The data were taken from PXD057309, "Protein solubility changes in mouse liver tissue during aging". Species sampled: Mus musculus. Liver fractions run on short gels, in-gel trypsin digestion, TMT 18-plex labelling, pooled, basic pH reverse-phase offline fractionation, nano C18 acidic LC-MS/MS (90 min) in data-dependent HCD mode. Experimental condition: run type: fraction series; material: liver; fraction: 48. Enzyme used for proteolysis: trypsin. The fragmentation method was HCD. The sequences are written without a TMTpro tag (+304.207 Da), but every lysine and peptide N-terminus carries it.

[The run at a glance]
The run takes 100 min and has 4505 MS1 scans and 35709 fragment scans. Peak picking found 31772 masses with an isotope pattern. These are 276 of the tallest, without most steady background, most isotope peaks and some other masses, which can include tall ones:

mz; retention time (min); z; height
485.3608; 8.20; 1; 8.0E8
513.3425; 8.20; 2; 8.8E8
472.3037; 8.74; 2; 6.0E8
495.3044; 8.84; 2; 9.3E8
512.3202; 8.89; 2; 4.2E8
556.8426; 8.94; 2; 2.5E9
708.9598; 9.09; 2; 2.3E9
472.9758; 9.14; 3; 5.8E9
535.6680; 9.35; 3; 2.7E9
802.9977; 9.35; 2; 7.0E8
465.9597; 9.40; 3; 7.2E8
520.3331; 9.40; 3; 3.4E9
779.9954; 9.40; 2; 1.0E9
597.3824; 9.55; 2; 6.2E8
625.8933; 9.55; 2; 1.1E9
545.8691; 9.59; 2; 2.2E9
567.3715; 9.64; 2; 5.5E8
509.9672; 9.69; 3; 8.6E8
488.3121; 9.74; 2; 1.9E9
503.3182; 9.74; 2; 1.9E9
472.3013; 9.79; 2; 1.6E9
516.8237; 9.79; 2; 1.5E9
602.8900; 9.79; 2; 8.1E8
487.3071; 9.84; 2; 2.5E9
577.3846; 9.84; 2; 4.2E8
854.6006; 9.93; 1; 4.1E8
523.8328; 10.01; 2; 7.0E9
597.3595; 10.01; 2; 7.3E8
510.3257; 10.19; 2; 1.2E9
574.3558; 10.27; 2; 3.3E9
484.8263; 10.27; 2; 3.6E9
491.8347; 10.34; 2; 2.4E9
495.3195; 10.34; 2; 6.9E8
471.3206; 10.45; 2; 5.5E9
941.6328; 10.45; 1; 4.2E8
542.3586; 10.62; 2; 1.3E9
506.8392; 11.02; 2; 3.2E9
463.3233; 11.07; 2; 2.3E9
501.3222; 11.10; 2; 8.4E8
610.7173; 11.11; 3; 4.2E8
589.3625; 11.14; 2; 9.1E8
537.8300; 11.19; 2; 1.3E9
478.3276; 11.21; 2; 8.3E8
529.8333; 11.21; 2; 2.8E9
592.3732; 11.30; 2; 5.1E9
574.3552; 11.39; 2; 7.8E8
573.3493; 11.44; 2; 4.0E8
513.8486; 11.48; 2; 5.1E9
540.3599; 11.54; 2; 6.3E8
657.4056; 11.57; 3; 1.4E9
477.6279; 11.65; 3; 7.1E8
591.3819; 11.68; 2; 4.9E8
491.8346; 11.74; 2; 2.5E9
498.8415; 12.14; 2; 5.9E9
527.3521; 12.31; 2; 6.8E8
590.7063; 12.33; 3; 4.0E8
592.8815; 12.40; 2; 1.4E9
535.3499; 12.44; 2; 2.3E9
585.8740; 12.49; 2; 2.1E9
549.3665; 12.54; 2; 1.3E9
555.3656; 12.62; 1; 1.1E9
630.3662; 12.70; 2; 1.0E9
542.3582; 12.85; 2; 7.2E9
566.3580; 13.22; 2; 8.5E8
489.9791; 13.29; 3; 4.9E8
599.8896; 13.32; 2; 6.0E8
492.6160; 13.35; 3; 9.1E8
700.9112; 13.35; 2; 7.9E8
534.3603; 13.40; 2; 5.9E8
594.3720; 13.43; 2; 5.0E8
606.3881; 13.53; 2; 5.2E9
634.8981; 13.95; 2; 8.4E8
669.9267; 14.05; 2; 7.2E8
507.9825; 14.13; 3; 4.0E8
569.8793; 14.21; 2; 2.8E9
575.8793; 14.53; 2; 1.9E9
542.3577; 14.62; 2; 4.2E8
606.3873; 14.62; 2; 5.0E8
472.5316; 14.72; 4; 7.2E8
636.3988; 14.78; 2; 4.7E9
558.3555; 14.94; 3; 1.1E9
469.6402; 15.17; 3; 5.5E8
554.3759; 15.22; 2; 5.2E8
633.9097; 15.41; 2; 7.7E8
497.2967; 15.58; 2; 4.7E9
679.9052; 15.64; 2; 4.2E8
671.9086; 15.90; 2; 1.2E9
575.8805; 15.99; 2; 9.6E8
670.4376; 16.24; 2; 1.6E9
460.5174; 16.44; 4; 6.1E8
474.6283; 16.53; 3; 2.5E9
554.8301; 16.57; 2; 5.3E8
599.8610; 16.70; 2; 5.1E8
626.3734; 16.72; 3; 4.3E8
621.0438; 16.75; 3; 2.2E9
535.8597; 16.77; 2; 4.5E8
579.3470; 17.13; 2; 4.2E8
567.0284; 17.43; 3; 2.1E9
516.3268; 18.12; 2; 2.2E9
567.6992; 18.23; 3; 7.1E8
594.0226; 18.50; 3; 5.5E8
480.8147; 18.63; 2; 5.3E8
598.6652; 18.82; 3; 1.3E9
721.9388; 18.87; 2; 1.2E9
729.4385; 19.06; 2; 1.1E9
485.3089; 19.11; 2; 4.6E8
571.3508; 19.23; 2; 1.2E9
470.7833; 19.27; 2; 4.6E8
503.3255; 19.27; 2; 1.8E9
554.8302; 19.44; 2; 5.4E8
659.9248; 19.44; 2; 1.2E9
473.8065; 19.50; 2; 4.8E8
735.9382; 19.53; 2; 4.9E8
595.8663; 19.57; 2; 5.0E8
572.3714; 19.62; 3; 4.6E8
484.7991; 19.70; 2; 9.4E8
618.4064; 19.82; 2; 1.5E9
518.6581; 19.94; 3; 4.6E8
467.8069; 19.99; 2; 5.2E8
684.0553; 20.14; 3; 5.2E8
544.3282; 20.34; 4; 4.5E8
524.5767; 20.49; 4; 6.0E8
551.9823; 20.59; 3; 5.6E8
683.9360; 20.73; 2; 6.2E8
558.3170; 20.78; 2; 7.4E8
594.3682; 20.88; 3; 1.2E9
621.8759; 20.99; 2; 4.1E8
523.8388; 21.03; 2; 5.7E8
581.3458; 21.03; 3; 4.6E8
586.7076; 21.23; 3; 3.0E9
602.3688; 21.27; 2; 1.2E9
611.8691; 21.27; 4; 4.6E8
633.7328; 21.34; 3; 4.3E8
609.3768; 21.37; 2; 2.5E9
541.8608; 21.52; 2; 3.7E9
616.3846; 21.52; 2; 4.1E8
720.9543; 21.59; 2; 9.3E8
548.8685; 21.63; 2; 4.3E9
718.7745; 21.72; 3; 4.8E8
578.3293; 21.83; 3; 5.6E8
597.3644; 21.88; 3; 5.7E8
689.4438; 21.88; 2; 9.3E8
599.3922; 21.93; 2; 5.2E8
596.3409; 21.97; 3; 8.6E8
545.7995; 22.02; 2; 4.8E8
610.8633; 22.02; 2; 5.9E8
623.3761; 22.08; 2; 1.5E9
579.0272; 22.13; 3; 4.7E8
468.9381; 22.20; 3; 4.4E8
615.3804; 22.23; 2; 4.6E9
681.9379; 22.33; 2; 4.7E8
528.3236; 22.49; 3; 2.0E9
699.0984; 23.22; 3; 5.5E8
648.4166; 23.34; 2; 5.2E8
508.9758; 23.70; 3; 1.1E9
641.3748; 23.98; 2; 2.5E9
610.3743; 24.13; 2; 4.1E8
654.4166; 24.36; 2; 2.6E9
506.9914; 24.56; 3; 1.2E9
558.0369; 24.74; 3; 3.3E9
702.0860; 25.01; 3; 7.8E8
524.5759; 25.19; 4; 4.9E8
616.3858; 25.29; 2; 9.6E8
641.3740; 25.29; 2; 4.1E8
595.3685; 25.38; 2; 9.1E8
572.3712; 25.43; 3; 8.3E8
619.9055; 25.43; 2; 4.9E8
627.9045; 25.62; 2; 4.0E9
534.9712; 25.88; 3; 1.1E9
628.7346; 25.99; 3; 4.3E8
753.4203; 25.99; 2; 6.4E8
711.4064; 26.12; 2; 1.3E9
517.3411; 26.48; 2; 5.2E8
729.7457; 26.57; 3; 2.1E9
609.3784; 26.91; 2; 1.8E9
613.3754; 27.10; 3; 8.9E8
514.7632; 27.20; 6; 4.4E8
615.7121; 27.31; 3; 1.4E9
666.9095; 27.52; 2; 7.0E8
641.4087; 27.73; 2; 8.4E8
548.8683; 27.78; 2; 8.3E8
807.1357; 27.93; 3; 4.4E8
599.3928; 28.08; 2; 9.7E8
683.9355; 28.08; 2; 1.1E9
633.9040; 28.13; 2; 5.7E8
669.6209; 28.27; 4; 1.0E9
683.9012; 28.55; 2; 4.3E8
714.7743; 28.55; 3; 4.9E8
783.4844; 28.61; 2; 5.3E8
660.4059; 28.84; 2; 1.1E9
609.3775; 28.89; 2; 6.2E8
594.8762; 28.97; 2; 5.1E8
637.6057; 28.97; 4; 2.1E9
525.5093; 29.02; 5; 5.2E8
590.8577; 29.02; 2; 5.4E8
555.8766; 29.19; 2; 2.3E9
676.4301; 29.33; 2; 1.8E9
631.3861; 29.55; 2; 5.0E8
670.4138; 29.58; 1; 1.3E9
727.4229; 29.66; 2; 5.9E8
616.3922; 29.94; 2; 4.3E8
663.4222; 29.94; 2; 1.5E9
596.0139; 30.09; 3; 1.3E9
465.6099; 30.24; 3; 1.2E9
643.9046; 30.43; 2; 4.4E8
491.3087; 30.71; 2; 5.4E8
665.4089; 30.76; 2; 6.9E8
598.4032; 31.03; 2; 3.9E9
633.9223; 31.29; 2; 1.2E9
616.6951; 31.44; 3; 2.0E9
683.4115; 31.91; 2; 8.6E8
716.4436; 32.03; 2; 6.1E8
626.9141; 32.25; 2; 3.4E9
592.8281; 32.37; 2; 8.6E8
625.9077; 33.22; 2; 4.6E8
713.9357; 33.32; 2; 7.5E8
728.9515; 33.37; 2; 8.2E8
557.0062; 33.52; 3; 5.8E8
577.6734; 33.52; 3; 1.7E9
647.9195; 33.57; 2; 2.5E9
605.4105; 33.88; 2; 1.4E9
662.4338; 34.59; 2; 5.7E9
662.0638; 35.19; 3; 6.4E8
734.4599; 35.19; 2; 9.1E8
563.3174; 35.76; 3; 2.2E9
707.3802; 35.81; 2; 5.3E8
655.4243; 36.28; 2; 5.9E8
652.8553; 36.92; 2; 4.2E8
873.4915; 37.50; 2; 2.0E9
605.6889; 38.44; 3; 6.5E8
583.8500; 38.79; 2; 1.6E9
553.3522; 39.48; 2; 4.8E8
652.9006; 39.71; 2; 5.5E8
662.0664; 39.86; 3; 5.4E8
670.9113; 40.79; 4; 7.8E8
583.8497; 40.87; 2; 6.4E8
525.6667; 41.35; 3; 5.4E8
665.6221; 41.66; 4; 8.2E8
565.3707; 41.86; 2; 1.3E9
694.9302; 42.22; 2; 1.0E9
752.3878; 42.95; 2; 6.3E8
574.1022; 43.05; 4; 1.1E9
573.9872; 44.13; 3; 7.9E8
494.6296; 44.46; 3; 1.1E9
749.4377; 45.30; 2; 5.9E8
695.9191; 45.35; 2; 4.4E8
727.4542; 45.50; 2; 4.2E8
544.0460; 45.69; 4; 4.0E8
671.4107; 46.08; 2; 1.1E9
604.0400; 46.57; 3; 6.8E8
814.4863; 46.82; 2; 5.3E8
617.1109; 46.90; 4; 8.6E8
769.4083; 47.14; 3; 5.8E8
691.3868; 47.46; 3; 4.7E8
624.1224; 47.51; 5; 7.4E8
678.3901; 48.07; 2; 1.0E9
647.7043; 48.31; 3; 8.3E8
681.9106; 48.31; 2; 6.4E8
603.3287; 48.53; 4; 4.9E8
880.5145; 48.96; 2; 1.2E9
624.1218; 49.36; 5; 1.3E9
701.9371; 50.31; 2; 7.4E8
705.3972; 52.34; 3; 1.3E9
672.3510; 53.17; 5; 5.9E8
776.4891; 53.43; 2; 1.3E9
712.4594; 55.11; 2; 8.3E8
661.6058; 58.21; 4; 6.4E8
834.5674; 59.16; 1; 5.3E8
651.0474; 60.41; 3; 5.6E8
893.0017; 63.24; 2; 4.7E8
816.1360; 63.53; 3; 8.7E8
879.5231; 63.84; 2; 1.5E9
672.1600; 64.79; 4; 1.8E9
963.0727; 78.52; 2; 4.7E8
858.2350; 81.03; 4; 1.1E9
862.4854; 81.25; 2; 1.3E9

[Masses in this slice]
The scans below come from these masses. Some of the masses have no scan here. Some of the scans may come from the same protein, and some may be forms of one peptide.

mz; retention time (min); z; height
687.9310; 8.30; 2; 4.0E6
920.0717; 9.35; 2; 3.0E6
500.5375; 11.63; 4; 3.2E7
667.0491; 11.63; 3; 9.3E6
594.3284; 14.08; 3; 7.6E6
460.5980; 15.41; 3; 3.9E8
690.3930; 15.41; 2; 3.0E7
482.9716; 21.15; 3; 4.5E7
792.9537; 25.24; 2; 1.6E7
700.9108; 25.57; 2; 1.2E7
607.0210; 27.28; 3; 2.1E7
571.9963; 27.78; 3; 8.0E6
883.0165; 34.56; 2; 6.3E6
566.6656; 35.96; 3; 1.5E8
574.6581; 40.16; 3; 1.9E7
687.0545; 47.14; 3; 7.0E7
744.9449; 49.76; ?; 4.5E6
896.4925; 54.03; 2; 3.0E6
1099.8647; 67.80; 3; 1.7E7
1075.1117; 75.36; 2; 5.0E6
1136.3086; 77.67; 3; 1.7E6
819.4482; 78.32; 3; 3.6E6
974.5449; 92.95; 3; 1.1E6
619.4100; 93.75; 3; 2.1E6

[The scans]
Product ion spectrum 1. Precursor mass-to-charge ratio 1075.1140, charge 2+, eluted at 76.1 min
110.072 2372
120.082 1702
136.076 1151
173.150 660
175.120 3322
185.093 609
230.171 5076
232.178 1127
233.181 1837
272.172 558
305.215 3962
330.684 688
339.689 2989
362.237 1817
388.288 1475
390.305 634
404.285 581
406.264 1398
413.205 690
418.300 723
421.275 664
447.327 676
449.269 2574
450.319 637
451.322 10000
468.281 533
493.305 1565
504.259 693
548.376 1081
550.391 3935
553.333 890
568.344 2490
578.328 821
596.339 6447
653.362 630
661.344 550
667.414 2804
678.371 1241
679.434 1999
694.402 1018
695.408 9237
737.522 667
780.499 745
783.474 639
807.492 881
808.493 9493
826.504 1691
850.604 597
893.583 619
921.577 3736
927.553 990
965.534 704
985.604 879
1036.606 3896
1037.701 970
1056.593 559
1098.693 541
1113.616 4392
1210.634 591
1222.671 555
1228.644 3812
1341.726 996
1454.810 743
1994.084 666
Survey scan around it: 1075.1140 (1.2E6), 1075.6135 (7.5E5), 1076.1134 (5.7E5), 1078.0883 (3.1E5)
Ion assignments:
imm F: 120.082
cleaved tag: 305.215
b1: 362.237
a2: 421.275
b2: 449.269
y1: 451.322
y2: 550.391
a3: 568.344
b3-18: 578.328
b3: 596.339
a4: 667.414
y3: 679.434
b4: 695.408
a5: 780.499
b5: 808.493
y4: 826.504
a6: 893.583
b6: 921.577
y5: 927.553
b7: 1036.606
y6: 1056.593
y7: 1113.616
y8-18: 1210.634
b9: 1222.671
y8: 1228.644
y9: 1341.726
y10: 1454.810
Peptide candidates:
* GSFVLLDGETFEVK - 99%
Source protein: Selenium-binding protein 2 (Selenbp2, Q63836) (or a close relative)

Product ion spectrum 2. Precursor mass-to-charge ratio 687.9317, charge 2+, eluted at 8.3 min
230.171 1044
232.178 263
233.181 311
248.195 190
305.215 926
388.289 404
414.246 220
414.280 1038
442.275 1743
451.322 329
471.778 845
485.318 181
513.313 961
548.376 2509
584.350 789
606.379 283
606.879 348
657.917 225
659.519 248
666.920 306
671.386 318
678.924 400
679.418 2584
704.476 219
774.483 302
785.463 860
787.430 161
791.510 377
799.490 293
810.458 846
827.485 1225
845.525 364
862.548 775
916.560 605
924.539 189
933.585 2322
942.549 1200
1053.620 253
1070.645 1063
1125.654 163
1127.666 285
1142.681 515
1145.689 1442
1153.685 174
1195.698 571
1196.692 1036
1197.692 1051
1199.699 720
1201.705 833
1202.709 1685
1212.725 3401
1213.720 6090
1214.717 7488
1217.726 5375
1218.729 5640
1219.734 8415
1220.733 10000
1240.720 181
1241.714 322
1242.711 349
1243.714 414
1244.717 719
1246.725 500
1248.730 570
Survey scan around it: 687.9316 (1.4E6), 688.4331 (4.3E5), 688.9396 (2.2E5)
Ion assignments:
cleaved tag: 305.215
b5^2+: 414.246
a1: 414.280
b1: 442.275
y1: 451.322
a2: 485.318
b2: 513.313
y2: 548.376
b3: 584.350
b4: 671.386
precursor-18^2+: 678.924
precursor-17^2+: 679.418
y3: 704.476
y4-17: 774.483
y4: 791.510
a5: 799.490
b5-17: 810.458
b5: 827.485
y5-17: 845.525
y5: 862.548
y6-17: 916.560
b6: 924.539
y6: 933.585
Peptide candidates:
* HAASRPK - 99%
Source protein: Synaptosomal-associated protein 47 (Snap47, Q8R570)

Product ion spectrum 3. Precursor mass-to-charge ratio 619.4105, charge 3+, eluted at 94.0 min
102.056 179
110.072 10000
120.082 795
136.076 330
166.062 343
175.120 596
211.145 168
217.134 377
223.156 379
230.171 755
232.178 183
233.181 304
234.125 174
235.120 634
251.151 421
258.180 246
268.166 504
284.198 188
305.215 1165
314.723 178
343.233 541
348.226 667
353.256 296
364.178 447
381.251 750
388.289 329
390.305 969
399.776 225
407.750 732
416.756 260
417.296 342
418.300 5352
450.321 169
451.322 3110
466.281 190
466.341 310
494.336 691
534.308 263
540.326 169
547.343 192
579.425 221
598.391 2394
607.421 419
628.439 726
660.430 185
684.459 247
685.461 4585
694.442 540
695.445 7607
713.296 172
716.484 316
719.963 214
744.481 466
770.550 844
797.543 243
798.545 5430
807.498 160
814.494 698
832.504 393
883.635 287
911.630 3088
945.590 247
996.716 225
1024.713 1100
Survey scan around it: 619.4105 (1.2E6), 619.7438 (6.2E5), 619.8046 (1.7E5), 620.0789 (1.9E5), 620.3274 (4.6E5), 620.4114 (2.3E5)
Ion assignments:
imm H: 110.072
imm F: 120.082
internal-PL: 211.145
internal-LH-28: 223.156
internal-HP: 235.120
internal-LH: 251.151
internal-PLG: 268.166
internal-LGL: 284.198
cleaved tag: 305.215
y3^2+: 348.226
internal-PLGL: 381.251
a1: 390.305
y4^2+: 416.756
b1: 418.300
y1: 451.322
internal-PLGLL: 494.336
y2: 598.391
internal-PLGLLL: 607.421
b3: 628.439
b4: 685.461
b10-18^2+: 694.442
y3: 695.445
y10^2+: 719.963
a5: 770.550
b5: 798.545
y4-18: 814.494
y4: 832.504
a6: 883.635
b6: 911.630
y5: 945.590
a7: 996.716
b7: 1024.713
Peptide candidates:
* LPLGLLLHPFK - 99%
Source protein: Protein transport protein Sec24A (Sec24a, Q3U2P1)

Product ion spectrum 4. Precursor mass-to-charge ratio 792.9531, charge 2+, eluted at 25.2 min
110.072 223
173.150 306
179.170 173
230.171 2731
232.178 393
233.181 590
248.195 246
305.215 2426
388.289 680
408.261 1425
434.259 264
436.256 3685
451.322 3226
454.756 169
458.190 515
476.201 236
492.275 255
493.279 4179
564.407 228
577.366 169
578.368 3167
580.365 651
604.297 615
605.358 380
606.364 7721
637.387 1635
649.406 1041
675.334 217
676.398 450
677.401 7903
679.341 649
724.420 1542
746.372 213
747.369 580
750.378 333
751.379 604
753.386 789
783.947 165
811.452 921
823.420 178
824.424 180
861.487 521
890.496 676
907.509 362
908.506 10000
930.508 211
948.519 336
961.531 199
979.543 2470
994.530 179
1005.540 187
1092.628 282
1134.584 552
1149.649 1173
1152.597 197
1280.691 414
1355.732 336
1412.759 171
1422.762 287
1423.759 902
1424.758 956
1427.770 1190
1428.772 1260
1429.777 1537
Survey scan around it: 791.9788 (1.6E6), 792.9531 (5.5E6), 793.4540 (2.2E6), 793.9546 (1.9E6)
Ion assignments:
cleaved tag: 305.215
a1: 408.261
b1: 436.256
y1: 451.322
y6^2+: 454.756
internal-PSSGE: 458.190
b2: 493.279
a3: 578.368
y2: 580.365
b3: 606.364
y3: 637.387
a4: 649.406
b4: 677.401
y4: 724.420
precursor-18^2+: 783.947
y5: 811.452
b6: 861.487
y6-18: 890.496
y6: 908.506
b7-18: 930.508
b7: 948.519
y7-18: 961.531
y7: 979.543
b8: 1005.540
y8: 1092.628
b9: 1134.584
y9: 1149.649
Peptide candidates:
* MGLAPSSGEK - 99%
Source protein: E3 ubiquitin-protein ligase DTX3L (Dtx3l, Q3UIR3)

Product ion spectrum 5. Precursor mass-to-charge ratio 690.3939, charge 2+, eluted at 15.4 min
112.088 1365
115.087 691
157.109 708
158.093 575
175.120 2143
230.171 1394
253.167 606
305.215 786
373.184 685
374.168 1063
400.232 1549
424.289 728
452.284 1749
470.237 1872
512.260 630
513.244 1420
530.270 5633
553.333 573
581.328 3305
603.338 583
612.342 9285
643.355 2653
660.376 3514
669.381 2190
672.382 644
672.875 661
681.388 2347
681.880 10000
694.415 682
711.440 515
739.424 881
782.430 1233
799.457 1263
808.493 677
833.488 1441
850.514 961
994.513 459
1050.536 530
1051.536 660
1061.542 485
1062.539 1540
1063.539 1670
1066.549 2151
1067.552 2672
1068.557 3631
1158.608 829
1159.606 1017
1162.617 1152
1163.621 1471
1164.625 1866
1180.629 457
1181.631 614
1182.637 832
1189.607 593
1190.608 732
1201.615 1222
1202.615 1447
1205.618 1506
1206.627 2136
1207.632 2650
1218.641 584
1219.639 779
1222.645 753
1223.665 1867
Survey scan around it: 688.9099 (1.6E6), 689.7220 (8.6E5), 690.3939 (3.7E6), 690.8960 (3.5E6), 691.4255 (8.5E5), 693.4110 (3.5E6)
Ion assignments:
imm R-17: 112.088
y1-18: 157.109
y1-17: 158.093
y1: 175.120
cleaved tag: 305.215
y8^2+: 400.232
a1: 424.289
b1: 452.284
y6-18: 512.260
y6-17: 513.244
y6: 530.270
a2: 553.333
b2: 581.328
b9^2+: 603.338
precursor-18^2+: 681.388
precursor-17^2+: 681.880
b3: 694.415
y8-17: 782.430
y8: 799.457
b4-17: 833.488
b4: 850.514
Peptide candidates:
* FELRPGSGGR - 99%
Source protein: 5-oxoprolinase (Oplah, Q8K010)

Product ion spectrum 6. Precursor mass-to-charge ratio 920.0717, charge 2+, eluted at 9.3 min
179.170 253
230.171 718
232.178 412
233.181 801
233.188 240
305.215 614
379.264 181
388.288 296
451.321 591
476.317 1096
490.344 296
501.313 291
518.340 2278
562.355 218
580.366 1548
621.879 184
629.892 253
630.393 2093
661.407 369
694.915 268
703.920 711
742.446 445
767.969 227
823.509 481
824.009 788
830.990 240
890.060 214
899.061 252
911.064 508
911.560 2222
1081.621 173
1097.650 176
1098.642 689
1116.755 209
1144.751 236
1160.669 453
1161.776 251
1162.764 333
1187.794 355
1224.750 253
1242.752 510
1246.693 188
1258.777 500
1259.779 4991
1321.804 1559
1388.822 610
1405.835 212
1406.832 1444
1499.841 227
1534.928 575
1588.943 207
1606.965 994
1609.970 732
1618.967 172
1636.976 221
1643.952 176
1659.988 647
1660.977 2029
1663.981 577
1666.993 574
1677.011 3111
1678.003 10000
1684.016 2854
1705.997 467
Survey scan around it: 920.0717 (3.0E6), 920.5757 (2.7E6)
Ion assignments:
cleaved tag: 305.215
y1: 451.321
a2: 490.344
b2-17: 501.313
b2: 518.340
y2-18: 562.355
y2: 580.366
b6-17^2+: 621.879
b6^2+: 630.393
y6^2+: 661.407
b7^2+: 694.915
internal-PPKD: 742.446
precursor-18^2+: 911.064
precursor-17^2+: 911.560
a5: 1116.755
b5: 1144.751
y5: 1224.750
b6-17: 1242.752
b6: 1259.779
y6: 1321.804
b7: 1388.822
Peptide candidates:
* GRPPKDEK - 99%
Source protein: Cytokine-like nuclear factor N-PAC (Glyr1, Q922P9)

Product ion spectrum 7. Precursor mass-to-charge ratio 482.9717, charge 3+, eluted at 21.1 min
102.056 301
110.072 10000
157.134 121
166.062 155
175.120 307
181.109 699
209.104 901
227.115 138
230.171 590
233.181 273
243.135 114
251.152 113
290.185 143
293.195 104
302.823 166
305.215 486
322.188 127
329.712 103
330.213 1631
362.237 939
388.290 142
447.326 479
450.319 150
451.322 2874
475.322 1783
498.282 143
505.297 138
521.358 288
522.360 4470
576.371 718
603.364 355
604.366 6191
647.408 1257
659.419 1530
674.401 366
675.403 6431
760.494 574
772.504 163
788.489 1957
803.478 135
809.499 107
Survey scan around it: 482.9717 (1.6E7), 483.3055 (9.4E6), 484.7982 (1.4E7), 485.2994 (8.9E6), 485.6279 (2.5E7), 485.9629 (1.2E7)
Ion assignments:
imm E: 102.056
imm H: 110.072
internal-HA-28: 181.109
internal-HA: 209.104
internal-LE: 243.135
internal-IH: 251.152
cleaved tag: 305.215
internal-AIH: 322.188
y3^2+: 330.213
b1: 362.237
a2: 447.326
y1: 451.322
b2: 475.322
y2: 522.360
a3: 576.371
b3: 604.366
a4: 647.408
y3: 659.419
b4: 675.403
a5: 760.494
y4: 772.504
b5: 788.489
Peptide candidates:
* GLEAIHAK - 99%
Source protein: Serine/threonine-protein kinase 16 (Stk16, O88697)

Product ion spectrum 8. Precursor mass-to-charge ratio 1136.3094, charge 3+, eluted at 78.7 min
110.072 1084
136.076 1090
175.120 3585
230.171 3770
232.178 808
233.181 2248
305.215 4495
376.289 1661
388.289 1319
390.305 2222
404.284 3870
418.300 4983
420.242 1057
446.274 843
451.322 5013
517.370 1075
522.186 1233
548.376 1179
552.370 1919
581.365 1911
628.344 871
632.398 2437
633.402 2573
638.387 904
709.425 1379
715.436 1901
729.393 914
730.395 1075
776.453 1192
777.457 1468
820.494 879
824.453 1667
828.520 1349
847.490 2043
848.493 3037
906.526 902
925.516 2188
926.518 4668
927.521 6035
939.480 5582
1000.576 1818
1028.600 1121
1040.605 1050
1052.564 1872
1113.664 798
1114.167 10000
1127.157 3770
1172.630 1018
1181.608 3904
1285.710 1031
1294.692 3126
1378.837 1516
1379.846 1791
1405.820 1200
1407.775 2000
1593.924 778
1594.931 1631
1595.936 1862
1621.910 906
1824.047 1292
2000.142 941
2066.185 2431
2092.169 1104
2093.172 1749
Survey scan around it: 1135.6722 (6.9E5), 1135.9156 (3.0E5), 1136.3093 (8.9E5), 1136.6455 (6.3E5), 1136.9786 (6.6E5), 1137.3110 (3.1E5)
Ion assignments:
imm Y: 136.076
cleaved tag: 305.215
a1: 390.305
b1: 418.300
y1: 451.322
y2: 552.370
b2: 581.365
b3: 638.387
b4: 709.425
y3: 715.436
b5: 824.453
y4: 828.520
b6: 939.480
y12^2+: 1000.576
y6: 1028.600
b7: 1052.564
y14^2+: 1113.664
b8: 1181.608
b9: 1294.692
b10: 1407.775
y12: 2000.142
Peptide candidates:
* IYGADDIELLPEAQNKAEIYTK - 99%
Source protein: C-1-tetrahydrofolate synthase, cytoplasmic (Mthfd1, Q922D8)

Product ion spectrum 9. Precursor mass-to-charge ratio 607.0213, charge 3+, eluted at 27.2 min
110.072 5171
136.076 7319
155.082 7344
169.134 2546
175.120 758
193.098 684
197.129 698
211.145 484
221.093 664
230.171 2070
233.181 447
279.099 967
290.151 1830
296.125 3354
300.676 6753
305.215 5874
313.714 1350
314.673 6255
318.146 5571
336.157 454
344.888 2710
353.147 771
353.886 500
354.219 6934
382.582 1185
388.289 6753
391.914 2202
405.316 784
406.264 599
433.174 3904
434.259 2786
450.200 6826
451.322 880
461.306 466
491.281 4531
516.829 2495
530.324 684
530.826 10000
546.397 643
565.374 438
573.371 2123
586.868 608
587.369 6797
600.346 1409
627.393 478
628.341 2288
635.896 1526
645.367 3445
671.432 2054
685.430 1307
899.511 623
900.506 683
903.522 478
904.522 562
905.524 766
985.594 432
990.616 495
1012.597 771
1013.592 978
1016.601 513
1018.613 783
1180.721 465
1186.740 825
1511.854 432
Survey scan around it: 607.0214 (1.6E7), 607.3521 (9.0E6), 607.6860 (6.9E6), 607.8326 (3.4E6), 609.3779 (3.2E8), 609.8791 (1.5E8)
Ion assignments:
imm H: 110.072
imm Y: 136.076
internal-PG: 155.082
internal-PV-28: 169.134
internal-GY-28: 193.098
internal-PV: 197.129
internal-LP: 211.145
internal-GY: 221.093
y2-17: 279.099
y2: 296.125
cleaved tag: 305.215
b3^2+: 314.673
internal-PGY: 318.146
y3: 353.147
a1: 406.264
y4-17: 433.174
b1: 434.259
y4: 450.200
b2: 491.281
b4^2+: 530.826
internal-KL: 546.397
b5^2+: 587.369
a3: 600.346
internal-GHK: 627.393
b3: 628.341
b6^2+: 635.896
b7^2+: 685.430
Peptide candidates:
* EGHKLPVPGYN - 99%
Source protein: Cytochrome c oxidase assembly protein COX11, mitochondrial (Cox11, Q6P8I6)

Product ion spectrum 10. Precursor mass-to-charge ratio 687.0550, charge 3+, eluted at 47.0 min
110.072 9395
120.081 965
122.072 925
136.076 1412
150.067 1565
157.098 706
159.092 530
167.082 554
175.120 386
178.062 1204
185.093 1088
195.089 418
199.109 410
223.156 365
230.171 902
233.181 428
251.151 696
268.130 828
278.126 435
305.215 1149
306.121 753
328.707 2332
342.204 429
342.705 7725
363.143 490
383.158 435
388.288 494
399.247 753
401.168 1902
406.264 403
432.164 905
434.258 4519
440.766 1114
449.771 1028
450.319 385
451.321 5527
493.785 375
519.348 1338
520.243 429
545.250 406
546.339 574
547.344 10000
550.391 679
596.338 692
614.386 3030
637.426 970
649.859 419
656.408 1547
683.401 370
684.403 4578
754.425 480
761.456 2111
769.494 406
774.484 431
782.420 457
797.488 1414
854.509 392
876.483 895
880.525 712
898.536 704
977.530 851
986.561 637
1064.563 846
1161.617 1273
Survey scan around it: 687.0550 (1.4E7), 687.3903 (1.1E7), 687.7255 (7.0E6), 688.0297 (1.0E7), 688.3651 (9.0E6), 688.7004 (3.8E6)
Ion assignments:
imm H: 110.072
imm F: 120.081
imm Y: 136.076
internal-PS-28: 157.098
internal-PS-18: 167.082
internal-PS: 185.093
internal-TP: 199.109
internal-IH-28: 223.156
internal-IH: 251.151
cleaved tag: 305.215
b3^2+: 342.705
b4^2+: 399.247
internal-PSTD: 401.168
a1: 406.264
b1: 434.258
b5-18^2+: 440.766
b5^2+: 449.771
y1: 451.321
a2: 519.348
b2: 547.344
y2: 614.386
b9^2+: 649.859
a3: 656.408
b3: 684.403
y3: 761.456
a4: 769.494
b4: 797.488
y4: 876.483
b5-18: 880.525
b5: 898.536
y5: 977.530
y6: 1064.563
y7: 1161.617
Peptide candidates:
* EIHLTPSTDFYK - 99%
Source protein: Protein transport protein Sec24A (Sec24a, Q3U2P1)

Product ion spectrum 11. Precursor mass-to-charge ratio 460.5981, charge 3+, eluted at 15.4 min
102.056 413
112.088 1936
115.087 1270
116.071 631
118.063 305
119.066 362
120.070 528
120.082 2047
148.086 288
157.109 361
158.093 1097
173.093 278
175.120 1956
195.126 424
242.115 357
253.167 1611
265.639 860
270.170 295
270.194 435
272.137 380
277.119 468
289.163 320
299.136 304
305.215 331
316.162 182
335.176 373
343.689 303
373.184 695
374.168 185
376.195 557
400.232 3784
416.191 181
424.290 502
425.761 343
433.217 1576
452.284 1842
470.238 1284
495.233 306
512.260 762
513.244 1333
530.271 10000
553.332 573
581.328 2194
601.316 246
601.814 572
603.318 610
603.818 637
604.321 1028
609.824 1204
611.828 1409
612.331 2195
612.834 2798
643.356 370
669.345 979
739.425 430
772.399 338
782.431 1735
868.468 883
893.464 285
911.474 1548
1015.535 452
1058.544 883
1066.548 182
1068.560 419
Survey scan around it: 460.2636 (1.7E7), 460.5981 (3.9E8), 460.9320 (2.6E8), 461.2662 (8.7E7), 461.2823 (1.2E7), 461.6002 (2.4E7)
The same neutral mass as scan 5, in a different charge state and at about the same time. The peaks in common include scan 5's b1, b2, y1, y6 and y8^2+.
Ion assignments:
imm E: 102.056
imm R-17: 112.088
imm F: 120.082
y1-18: 157.109
y1-17: 158.093
y1: 175.120
internal-PGS: 242.115
y6^2+: 265.639
internal-LR: 270.194
y3-17: 272.137
y3: 289.163
internal-PGSG: 299.136
cleaved tag: 305.215
y7-17^2+: 335.176
y7^2+: 343.689
y4: 376.195
y8^2+: 400.232
y5-17: 416.191
a1: 424.290
b4^2+: 425.761
y5: 433.217
b1: 452.284
y6-18: 512.260
y6-17: 513.244
y6: 530.271
a2: 553.332
b2: 581.328
y7-17: 669.345
y8-17: 782.431
y9-17: 911.474
Peptide candidates:
* FELRPGSGGR - 99%
Source protein: 5-oxoprolinase (Oplah, Q8K010)

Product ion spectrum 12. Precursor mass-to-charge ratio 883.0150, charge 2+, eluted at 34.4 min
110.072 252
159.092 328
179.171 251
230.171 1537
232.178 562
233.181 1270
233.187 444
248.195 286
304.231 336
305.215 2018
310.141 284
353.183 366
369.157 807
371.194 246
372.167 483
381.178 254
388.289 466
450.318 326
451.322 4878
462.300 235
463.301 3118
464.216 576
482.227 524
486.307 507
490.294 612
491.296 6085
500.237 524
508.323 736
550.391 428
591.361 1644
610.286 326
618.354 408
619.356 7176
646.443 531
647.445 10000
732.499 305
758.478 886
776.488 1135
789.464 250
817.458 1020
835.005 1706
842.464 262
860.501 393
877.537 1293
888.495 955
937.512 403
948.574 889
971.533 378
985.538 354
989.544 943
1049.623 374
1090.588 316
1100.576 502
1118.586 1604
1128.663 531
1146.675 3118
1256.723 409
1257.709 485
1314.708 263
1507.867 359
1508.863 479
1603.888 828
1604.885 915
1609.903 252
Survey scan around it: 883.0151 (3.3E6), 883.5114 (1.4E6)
Ion assignments:
imm W: 159.092
cleaved tag: 305.215
internal-PTAT: 371.194
y1: 451.322
a1: 463.301
b1: 491.296
internal-PTATE: 500.237
y2: 550.391
a2: 591.361
b2: 619.356
y3: 647.445
y4-18: 758.478
y4: 776.488
a4: 789.464
b4: 817.458
a5: 860.501
y5: 877.537
b5: 888.495
y6: 948.574
b6-18: 971.533
b6: 989.544
y7: 1049.623
a7: 1090.588
b7-18: 1100.576
b7: 1118.586
y8-18: 1128.663
y8: 1146.675
y9-18: 1256.723
y9-17: 1257.709
b9: 1314.708
Peptide candidates:
* WQPTATEPVK - 99%
Source protein: Cytokine-like nuclear factor N-PAC (Glyr1, Q922P9)

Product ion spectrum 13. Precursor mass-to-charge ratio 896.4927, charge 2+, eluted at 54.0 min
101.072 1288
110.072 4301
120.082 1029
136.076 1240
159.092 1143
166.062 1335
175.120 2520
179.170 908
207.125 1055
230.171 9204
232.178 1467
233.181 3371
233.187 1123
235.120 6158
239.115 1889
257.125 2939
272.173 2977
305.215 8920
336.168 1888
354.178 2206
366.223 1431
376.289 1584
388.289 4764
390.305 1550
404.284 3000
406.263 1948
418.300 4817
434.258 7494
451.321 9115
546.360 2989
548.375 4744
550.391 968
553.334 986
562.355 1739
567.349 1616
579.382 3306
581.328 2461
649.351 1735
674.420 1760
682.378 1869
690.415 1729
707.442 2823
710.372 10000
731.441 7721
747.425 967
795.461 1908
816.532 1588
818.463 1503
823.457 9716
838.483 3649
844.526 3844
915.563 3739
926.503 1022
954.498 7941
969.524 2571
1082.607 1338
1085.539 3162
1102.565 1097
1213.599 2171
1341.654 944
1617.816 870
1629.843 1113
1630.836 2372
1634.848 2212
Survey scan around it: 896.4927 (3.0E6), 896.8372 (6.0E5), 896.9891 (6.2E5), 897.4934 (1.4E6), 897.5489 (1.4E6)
Ion assignments:
imm Q: 101.072
imm F: 120.082
cleaved tag: 305.215
a1: 406.263
b1: 434.258
y1: 451.321
a2: 553.334
y2-17: 562.355
y2: 579.382
b2: 581.328
a3: 682.378
y3-17: 690.415
y3: 707.442
b3: 710.372
a4: 795.461
b4: 823.457
y4: 838.483
a5: 926.503
b5: 954.498
y5: 969.524
y6: 1082.607
b6: 1085.539
b7: 1213.599
b8: 1341.654
Peptide candidates:
* EFELMMQQK - 99%
Source protein: Guanylate-binding protein 2 (Gbp2, Q9Z0E6)

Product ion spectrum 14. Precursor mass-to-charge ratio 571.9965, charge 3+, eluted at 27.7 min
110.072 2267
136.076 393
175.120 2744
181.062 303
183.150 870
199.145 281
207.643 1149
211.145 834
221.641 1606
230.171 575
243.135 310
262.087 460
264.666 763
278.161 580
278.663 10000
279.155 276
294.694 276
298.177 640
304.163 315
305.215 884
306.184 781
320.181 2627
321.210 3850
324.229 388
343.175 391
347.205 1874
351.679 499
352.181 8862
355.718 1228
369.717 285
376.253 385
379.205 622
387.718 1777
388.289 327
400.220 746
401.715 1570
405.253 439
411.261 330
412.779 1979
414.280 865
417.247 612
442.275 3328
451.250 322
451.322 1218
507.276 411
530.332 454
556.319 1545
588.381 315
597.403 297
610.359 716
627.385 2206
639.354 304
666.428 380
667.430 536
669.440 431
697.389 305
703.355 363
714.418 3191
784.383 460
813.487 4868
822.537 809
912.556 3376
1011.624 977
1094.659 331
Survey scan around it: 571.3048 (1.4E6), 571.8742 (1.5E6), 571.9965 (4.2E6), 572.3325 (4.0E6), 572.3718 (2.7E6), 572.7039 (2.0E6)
Ion assignments:
imm H: 110.072
y1: 175.120
internal-PI-28: 183.150
internal-VV: 199.145
internal-PI: 211.145
b1^2+: 221.641
internal-LE: 243.135
internal-NM[Oxidation]: 262.087
b2^2+: 278.663
internal-SPI: 298.177
y2: 304.163
cleaved tag: 305.215
internal-PIL: 324.229
b3-18^2+: 343.175
b3^2+: 352.181
y3-17: 400.220
b4^2+: 401.715
internal-SPIL: 411.261
a1: 414.280
y3: 417.247
b1: 442.275
b5^2+: 451.250
y4: 530.332
b2: 556.319
y5-17: 610.359
y5: 627.385
b3-64: 639.354
y6-17: 697.389
b3: 703.355
y6: 714.418
y7: 813.487
y8: 912.556
y9: 1011.624
y10-64: 1094.659
Peptide candidates:
* HNM[Oxidation]VVVSPILER - 99%
Source protein: Beta-ureidopropionase (Upb1, Q8VC97)

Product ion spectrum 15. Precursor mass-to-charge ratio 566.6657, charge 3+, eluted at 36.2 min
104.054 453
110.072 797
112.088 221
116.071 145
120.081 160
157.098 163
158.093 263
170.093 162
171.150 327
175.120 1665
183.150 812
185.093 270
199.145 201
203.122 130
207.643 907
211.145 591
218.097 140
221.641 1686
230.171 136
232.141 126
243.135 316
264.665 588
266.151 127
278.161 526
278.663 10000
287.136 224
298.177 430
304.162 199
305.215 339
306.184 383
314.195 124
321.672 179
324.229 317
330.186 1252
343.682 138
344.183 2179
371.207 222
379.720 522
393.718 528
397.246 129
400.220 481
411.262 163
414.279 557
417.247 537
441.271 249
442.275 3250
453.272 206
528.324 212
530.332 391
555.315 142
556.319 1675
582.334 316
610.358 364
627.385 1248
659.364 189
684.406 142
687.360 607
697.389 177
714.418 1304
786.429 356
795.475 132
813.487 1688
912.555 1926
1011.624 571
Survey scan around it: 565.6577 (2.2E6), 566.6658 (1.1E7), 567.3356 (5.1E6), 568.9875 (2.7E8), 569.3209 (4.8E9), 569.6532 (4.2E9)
Compared with scan 14, this peptide measures about 15.99 Da lighter. Recurring here: scan 14's y2, y3, y4, y5, y6, y7, y8 and y9. Moved by the same mass, divided by the ion's charge: that scan's b3 to 687.360, b3^2+ to 344.183, b4^2+ to 393.718.
Ion assignments:
imm M: 104.054
imm H: 110.072
imm R-17: 112.088
internal-SP-28: 157.098
y1-17: 158.093
internal-VV-28: 171.150
y1: 175.120
internal-PI-28: 183.150
internal-SP: 185.093
internal-VV: 199.145
internal-PI: 211.145
b1^2+: 221.641
internal-LE: 243.135
b2^2+: 278.663
y2-17: 287.136
internal-SPI: 298.177
y2: 304.162
cleaved tag: 305.215
y5^2+: 314.195
internal-PIL: 324.229
internal-MVV: 330.186
b3^2+: 344.183
b4^2+: 393.718
internal-VSPI: 397.246
y3-17: 400.220
internal-SPIL: 411.262
a1: 414.279
y3: 417.247
b1: 442.275
internal-PILE: 453.272
a2: 528.324
y4: 530.332
b2: 556.319
y5-17: 610.358
y5: 627.385
a3: 659.364
b3: 687.360
y6-17: 697.389
y6: 714.418
b4: 786.429
y7-18: 795.475
y7: 813.487
y8: 912.555
y9: 1011.624
Peptide candidates:
* HNMVVVSPILER - 99%
Source protein: Beta-ureidopropionase (Upb1, Q8VC97)

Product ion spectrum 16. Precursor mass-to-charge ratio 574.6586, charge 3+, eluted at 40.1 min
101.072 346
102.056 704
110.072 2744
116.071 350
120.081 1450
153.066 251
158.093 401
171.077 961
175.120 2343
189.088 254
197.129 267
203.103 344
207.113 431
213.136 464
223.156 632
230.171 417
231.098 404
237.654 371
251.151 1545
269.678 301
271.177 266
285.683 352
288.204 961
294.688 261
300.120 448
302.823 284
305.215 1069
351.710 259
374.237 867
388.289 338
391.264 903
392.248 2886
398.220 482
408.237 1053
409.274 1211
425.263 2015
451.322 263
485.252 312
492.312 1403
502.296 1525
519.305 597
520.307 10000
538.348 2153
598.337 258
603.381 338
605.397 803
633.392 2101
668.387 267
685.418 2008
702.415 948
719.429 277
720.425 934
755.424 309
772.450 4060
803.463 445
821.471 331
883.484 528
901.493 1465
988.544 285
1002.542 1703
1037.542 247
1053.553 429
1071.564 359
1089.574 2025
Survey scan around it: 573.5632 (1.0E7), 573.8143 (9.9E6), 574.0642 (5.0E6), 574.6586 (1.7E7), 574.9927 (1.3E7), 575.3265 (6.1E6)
Ion assignments:
imm Q: 101.072
imm E: 102.056
imm H: 110.072
imm F: 120.081
y1-17: 158.093
internal-ST-18: 171.077
y1: 175.120
internal-ST: 189.088
internal-TE-28: 203.103
y3^2+: 213.136
internal-LH-28: 223.156
internal-TE: 231.098
internal-LH: 251.151
y4^2+: 269.678
y2-17: 271.177
y2: 288.204
cleaved tag: 305.215
b1: 392.248
internal-FLH: 398.220
y3-17: 408.237
y3: 425.263
internal-SFLH: 485.252
a2: 492.312
b2-18: 502.296
b2: 520.307
y4: 538.348
a3: 605.397
b3: 633.392
y5-17: 668.387
y5: 685.418
b4-18: 702.415
b4: 720.425
y6-17: 755.424
y6: 772.450
b5-18: 803.463
b5: 821.471
y7-18: 883.484
y7: 901.493
y8: 1002.542
b7: 1037.542
y9-18: 1071.564
y9: 1089.574
Peptide candidates:
* SQISTESFLHLR - 99%
Source protein: 5-oxoprolinase (Oplah, Q8K010)

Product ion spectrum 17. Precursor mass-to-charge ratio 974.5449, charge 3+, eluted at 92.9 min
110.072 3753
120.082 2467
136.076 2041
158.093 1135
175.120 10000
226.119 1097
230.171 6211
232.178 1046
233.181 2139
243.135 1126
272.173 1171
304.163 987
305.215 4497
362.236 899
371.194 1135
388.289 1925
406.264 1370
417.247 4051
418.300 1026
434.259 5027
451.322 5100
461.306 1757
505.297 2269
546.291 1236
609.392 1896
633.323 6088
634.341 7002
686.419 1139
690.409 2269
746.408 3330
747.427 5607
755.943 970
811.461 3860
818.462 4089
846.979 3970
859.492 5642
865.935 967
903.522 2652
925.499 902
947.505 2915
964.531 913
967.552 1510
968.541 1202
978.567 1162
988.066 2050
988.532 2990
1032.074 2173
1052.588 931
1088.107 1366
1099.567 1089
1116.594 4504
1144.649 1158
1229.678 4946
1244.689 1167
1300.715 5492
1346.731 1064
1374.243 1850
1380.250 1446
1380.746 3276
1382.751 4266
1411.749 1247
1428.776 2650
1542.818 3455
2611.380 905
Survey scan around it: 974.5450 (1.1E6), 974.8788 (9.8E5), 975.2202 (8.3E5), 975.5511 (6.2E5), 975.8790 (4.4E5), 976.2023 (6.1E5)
Ion assignments:
y1-17: 158.093
y1: 175.120
internal-EL: 243.135
y2: 304.163
cleaved tag: 305.215
internal-LQE: 371.194
a1: 406.264
y3: 417.247
b1: 434.259
b2: 505.297
y4: 546.291
y5: 633.323
b3: 634.341
b7^2+: 690.409
y6: 746.408
b4: 747.427
b9^2+: 811.461
b5: 818.462
b10^2+: 846.979
y7: 859.492
b11^2+: 903.522
b6: 947.505
b12^2+: 967.552
precursor-18^3+: 968.541
y14^2+: 988.066
y8: 988.532
b13^2+: 1032.074
y15^2+: 1052.588
y16^2+: 1088.107
y9-17: 1099.567
y9: 1116.594
y17^2+: 1144.649
y10: 1229.678
y19^2+: 1244.689
y11: 1300.715
y12-17: 1411.749
y12: 1428.776
y13: 1542.818
Peptide candidates:
* EAELAEKNQALQELISELER - 99%
Source protein: E3 ubiquitin-protein ligase TRIM21 (Trim21, Q62191)

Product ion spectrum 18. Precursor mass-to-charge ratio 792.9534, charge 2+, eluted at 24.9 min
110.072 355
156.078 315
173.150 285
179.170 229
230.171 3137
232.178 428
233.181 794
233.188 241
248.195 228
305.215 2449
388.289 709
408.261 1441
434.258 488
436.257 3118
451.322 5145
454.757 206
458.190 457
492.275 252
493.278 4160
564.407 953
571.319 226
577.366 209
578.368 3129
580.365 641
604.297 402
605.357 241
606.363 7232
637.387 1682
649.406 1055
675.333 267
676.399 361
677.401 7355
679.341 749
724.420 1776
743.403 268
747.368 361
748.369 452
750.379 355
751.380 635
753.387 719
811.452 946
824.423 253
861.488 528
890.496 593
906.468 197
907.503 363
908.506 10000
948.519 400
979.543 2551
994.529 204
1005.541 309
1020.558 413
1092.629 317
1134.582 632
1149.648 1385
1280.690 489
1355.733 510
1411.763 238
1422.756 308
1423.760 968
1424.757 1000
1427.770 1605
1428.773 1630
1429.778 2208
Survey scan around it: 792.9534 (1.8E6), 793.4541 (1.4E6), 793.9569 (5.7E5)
The same precursor as scan 4 and at about the same time. The peaks in common include that scan's y3, y4, y5, y6, y6^2+, y7, y8 and y9.
Ion assignments:
cleaved tag: 305.215
a1: 408.261
b1: 436.257
y1: 451.322
y6^2+: 454.757
internal-PSSGE: 458.190
b2: 493.278
a3: 578.368
y2: 580.365
b3: 606.363
y3: 637.387
a4: 649.406
b4: 677.401
y4: 724.420
y5: 811.452
b6: 861.488
y6-18: 890.496
y6: 908.506
b7: 948.519
y7: 979.543
b8: 1005.541
y8: 1092.629
b9: 1134.582
y9: 1149.648
Peptide candidates:
* MGLAPSSGEK - 99%
Source protein: E3 ubiquitin-protein ligase DTX3L (Dtx3l, Q3UIR3)

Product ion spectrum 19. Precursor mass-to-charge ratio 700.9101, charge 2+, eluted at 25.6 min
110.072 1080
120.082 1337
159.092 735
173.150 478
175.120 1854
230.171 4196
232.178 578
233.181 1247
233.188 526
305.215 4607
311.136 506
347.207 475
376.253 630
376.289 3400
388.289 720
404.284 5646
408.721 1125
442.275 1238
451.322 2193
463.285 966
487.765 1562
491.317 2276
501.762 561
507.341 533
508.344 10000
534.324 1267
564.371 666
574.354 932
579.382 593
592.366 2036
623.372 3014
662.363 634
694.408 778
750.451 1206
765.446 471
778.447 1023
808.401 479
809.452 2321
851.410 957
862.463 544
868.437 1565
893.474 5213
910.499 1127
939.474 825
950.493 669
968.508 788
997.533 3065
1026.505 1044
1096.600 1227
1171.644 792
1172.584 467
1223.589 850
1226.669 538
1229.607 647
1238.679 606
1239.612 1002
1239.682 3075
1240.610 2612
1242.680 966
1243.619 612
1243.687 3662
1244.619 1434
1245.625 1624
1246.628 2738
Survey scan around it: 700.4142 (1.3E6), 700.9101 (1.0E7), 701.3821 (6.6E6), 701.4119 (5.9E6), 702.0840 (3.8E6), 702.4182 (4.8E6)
Ion assignments:
imm W: 159.092
cleaved tag: 305.215
a1: 376.289
b1: 404.284
y1: 451.322
b2: 491.317
y2: 508.344
a3: 564.371
b3-18: 574.354
b3: 592.366
y3: 623.372
a4: 750.451
b4: 778.447
y4: 809.452
b5: 893.474
y5: 910.499
b6: 950.493
y6: 997.533
Peptide candidates:
* VSTWDGK - 99%
Source protein: GTPase IMAP family member 4 (Gimap4, Q99JY3)
Probably mixed in: ASAPSGSFFAR (2+, m/z 701.38): y1 175.120, b2 463.285, b3 534.324, b7 862.463, y8 868.437, y9 939.474, y10 1026.505

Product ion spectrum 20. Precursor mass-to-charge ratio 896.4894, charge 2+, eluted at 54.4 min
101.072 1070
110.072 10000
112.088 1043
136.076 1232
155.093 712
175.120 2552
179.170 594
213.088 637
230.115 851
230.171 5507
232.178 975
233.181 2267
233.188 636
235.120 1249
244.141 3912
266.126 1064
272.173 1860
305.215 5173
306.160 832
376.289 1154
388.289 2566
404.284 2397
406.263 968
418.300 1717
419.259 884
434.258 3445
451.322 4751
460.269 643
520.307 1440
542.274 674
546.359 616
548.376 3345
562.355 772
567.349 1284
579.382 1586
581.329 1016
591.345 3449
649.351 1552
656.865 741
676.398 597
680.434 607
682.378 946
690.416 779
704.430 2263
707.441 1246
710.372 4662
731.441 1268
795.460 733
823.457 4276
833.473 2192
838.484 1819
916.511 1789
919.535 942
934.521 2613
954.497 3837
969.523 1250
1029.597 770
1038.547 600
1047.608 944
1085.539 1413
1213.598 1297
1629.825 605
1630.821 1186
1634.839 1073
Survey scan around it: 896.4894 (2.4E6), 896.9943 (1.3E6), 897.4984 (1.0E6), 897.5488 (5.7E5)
The same precursor as scan 13 and at about the same time. Shared peaks include that scan's b5, b6, b7, y1, y2, y3, y4 and y5.
Ion assignments:
imm Q: 101.072
cleaved tag: 305.215
a1: 406.263
b1: 434.258
y1: 451.322
y2-17: 562.355
y2: 579.382
b2: 581.329
a3: 682.378
y3-17: 690.416
y3: 707.441
b3: 710.372
a4: 795.460
b4: 823.457
y4: 838.484
b5: 954.497
y5: 969.523
b6: 1085.539
b7: 1213.598
Peptide candidates:
* EFELMMQQK - 99%
Source protein: Guanylate-binding protein 2 (Gbp2, Q9Z0E6)

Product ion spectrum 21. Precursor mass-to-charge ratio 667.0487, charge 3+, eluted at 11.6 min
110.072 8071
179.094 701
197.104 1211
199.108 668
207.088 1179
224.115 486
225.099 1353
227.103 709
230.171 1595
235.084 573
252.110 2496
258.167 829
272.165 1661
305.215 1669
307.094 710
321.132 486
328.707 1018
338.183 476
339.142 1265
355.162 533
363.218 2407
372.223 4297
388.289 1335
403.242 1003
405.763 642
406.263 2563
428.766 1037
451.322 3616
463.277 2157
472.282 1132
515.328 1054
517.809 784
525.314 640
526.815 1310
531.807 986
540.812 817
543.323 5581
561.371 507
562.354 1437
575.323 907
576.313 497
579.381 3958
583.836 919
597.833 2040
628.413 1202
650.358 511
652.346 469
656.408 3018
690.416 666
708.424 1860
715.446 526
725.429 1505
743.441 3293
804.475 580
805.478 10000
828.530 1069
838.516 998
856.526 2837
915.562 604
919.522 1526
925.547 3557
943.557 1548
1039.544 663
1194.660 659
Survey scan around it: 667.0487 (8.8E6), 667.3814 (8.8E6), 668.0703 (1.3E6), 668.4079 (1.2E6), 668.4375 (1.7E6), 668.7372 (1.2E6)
Ion assignments:
imm H: 110.072
internal-SH-28: 197.104
internal-PE-28: 199.108
internal-SH-18: 207.088
internal-HN-28: 224.115
internal-SH: 225.099
internal-PE: 227.103
internal-HN: 252.110
b2^2+: 272.165
cleaved tag: 305.215
internal-SHN-18: 321.132
b3^2+: 328.707
internal-HLS: 338.183
internal-SHN: 339.142
internal-PEQ: 355.162
b4-18^2+: 363.218
b4^2+: 372.223
y4^2+: 403.242
b1: 406.263
b5^2+: 428.766
y1: 451.322
b6-18^2+: 463.277
b6^2+: 472.282
a2: 515.328
b2-18: 525.314
b7-18^2+: 531.807
b7^2+: 540.812
b2: 543.323
y2-18: 561.371
y2-17: 562.354
y2: 579.381
b8^2+: 597.833
a3: 628.413
b3: 656.408
y3-18: 690.416
y3: 708.424
a4: 715.446
b4-18: 725.429
b4: 743.441
y4: 805.478
a5: 828.530
b5-18: 838.516
b5: 856.526
a6: 915.562
y5: 919.522
b6-18: 925.547
b6: 943.557
y6-17: 1039.544
b8: 1194.660
Peptide candidates:
* THLSLSHNPEQK - 99%
Source protein: C-1-tetrahydrofolate synthase, cytoplasmic (Mthfd1, Q922D8)

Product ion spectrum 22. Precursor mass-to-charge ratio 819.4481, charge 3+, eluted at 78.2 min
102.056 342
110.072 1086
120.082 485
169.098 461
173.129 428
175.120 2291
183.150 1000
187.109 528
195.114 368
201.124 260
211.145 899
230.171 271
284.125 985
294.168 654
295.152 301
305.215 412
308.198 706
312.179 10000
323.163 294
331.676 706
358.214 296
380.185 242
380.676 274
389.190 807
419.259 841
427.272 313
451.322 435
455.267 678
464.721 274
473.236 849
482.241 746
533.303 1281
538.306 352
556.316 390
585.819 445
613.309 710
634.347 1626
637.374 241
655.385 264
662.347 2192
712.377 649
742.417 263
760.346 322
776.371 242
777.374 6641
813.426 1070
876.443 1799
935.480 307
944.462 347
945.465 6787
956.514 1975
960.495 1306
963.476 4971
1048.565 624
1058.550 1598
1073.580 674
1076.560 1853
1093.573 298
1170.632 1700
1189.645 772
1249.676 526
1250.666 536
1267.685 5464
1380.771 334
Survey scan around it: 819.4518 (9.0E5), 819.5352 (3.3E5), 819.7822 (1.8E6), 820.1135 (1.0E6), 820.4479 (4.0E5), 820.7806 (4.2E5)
Ion assignments:
imm E: 102.056
imm H: 110.072
imm F: 120.082
internal-VS-18: 169.098
internal-SI-28: 173.129
y1: 175.120
internal-IP-28: 183.150
internal-VS: 187.109
internal-PP: 195.114
internal-SI: 201.124
internal-IP: 211.145
y2-18: 294.168
y2-17: 295.152
cleaved tag: 305.215
internal-IPP: 308.198
y2: 312.179
internal-PLF: 358.214
b1: 419.259
internal-PPLF: 455.267
b2: 533.303
internal-PPLFT: 556.316
y10^2+: 585.819
y5: 613.309
y11^2+: 634.347
internal-PPLFTV: 655.385
b3: 662.347
y6: 712.377
b4-17: 760.346
b4: 777.374
y7: 813.426
b5: 876.443
a6: 935.480
b6-18: 945.465
y8: 960.495
b6: 963.476
a7: 1048.565
b7-18: 1058.550
y9: 1073.580
b7: 1076.560
y10: 1170.632
b8: 1189.645
y11-18: 1249.676
y11-17: 1250.666
y11: 1267.685
y12: 1380.771
Peptide candidates:
* NNEDVSIIPPLFTVSVDHR - 99%
Source protein: Translocon-associated protein subunit delta (Ssr4, Q62186)

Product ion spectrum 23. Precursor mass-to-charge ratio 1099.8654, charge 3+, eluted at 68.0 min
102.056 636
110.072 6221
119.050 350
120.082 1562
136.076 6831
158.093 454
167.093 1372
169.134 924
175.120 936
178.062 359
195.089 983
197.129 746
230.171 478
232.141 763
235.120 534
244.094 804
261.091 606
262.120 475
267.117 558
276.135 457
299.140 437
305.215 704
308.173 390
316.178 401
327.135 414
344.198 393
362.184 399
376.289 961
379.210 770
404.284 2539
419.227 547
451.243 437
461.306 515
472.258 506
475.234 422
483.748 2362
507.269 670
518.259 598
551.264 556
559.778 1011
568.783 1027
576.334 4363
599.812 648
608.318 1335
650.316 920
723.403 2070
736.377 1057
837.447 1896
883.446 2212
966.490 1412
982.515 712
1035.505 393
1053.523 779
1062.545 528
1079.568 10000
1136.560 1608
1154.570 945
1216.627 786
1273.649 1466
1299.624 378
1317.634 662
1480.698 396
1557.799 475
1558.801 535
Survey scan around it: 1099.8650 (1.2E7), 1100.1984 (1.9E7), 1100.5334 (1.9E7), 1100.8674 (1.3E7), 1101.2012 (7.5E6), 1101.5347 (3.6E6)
Ion assignments:
imm E: 102.056
imm H: 110.072
imm F: 120.082
imm Y: 136.076
y1-17: 158.093
internal-GH-28: 167.093
internal-PV-28: 169.134
y1: 175.120
internal-GH: 195.089
internal-PV: 197.129
y2: 232.141
internal-HP: 235.120
internal-NE: 244.094
internal-ME: 261.091
internal-FN: 262.120
internal-FQ: 276.135
internal-YY-28: 299.140
cleaved tag: 305.215
internal-LGH: 308.173
internal-YY: 327.135
internal-PVF: 344.198
y3-17: 362.184
a1: 376.289
y3: 379.210
b1: 404.284
b2: 461.306
internal-PVFQ: 472.258
y4: 507.269
b3: 576.334
y10-18^2+: 599.812
y5: 608.318
b4: 723.403
y6: 736.377
b5: 837.447
y7: 883.446
b6: 966.490
y8: 982.515
b7-18: 1035.505
b7: 1053.523
y9-17: 1062.545
y9: 1079.568
b8-18: 1136.560
b8: 1154.570
y10: 1216.627
y11: 1273.649
b9-18: 1299.624
b9: 1317.634
b10: 1480.698
y14: 1557.799
y14 13C: 1558.801
Peptide candidates:
* VGDFNESTYYMEGNLGHPVFQTQFGR - 99%
Source protein: Beta-ureidopropionase (Upb1, Q8VC97)

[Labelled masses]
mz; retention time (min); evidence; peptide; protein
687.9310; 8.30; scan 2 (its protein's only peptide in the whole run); HAASRPK; Snap47 (rests on one peptide)
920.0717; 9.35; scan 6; GRPPKDEK; Glyr1
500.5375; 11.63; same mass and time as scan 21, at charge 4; THLSLSHNPEQK; Mthfd1
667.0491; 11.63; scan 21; THLSLSHNPEQK; Mthfd1
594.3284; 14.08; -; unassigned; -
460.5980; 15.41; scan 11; FELRPGSGGR; Oplah
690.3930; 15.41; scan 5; FELRPGSGGR; Oplah
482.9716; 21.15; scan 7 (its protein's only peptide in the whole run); GLEAIHAK; Stk16 (rests on one peptide)
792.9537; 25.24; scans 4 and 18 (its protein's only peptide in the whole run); MGLAPSSGEK; Dtx3l (rests on one peptide)
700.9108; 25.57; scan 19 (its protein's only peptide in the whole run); VSTWDGK; Gimap4 (rests on one peptide)
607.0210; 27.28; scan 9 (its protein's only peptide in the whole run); EGHKLPVPGYN; Cox11 (rests on one peptide)
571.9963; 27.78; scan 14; HNM[Oxidation]VVVSPILER; Upb1
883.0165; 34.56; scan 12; WQPTATEPVK; Glyr1
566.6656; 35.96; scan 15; HNMVVVSPILER; Upb1
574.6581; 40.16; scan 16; SQISTESFLHLR; Oplah
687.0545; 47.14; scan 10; EIHLTPSTDFYK; Sec24a
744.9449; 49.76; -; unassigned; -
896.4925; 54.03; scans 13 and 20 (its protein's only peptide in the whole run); EFELMMQQK; Gbp2 (rests on one peptide)
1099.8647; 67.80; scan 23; VGDFNESTYYMEGNLGHPVFQTQFGR; Upb1
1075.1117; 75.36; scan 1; GSFVLLDGETFEVK; Selenbp2 (or a close relative)
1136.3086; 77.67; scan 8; IYGADDIELLPEAQNKAEIYTK; Mthfd1
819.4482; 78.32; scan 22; NNEDVSIIPPLFTVSVDHR; Ssr4
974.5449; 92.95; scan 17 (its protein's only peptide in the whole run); EAELAEKNQALQELISELER; Trim21 (rests on one peptide)
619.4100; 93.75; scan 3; LPLGLLLHPFK; Sec24a

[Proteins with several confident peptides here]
- Scans 3 and 10: 2 peptides of Protein transport protein Sec24A (Sec24a, Q3U2P1). These scans cover residues 402-412 and 660-671 of its 1090 residues.
- Scans 5, 11 and 16: 2 peptides of 5-oxoprolinase (Oplah, Q8K010). These scans cover residues 570-581 and 1162-1171 of its 1288 residues.
- Scans 6 and 12: 2 peptides of Cytokine-like nuclear factor N-PAC (Glyr1, Q922P9). These scans cover residues 171-178 and 201-210 of its 546 residues.
- Scans 8 and 21: 2 peptides of C-1-tetrahydrofolate synthase, cytoplasmic (Mthfd1, Q922D8). These scans cover residues 833-854 and 867-878 of its 935 residues.
- Scans 14, 15 and 23: 2 peptides of Beta-ureidopropionase (Upb1, Q8VC97). These scans cover residues 158-169 and 202-227 of its 393 residues.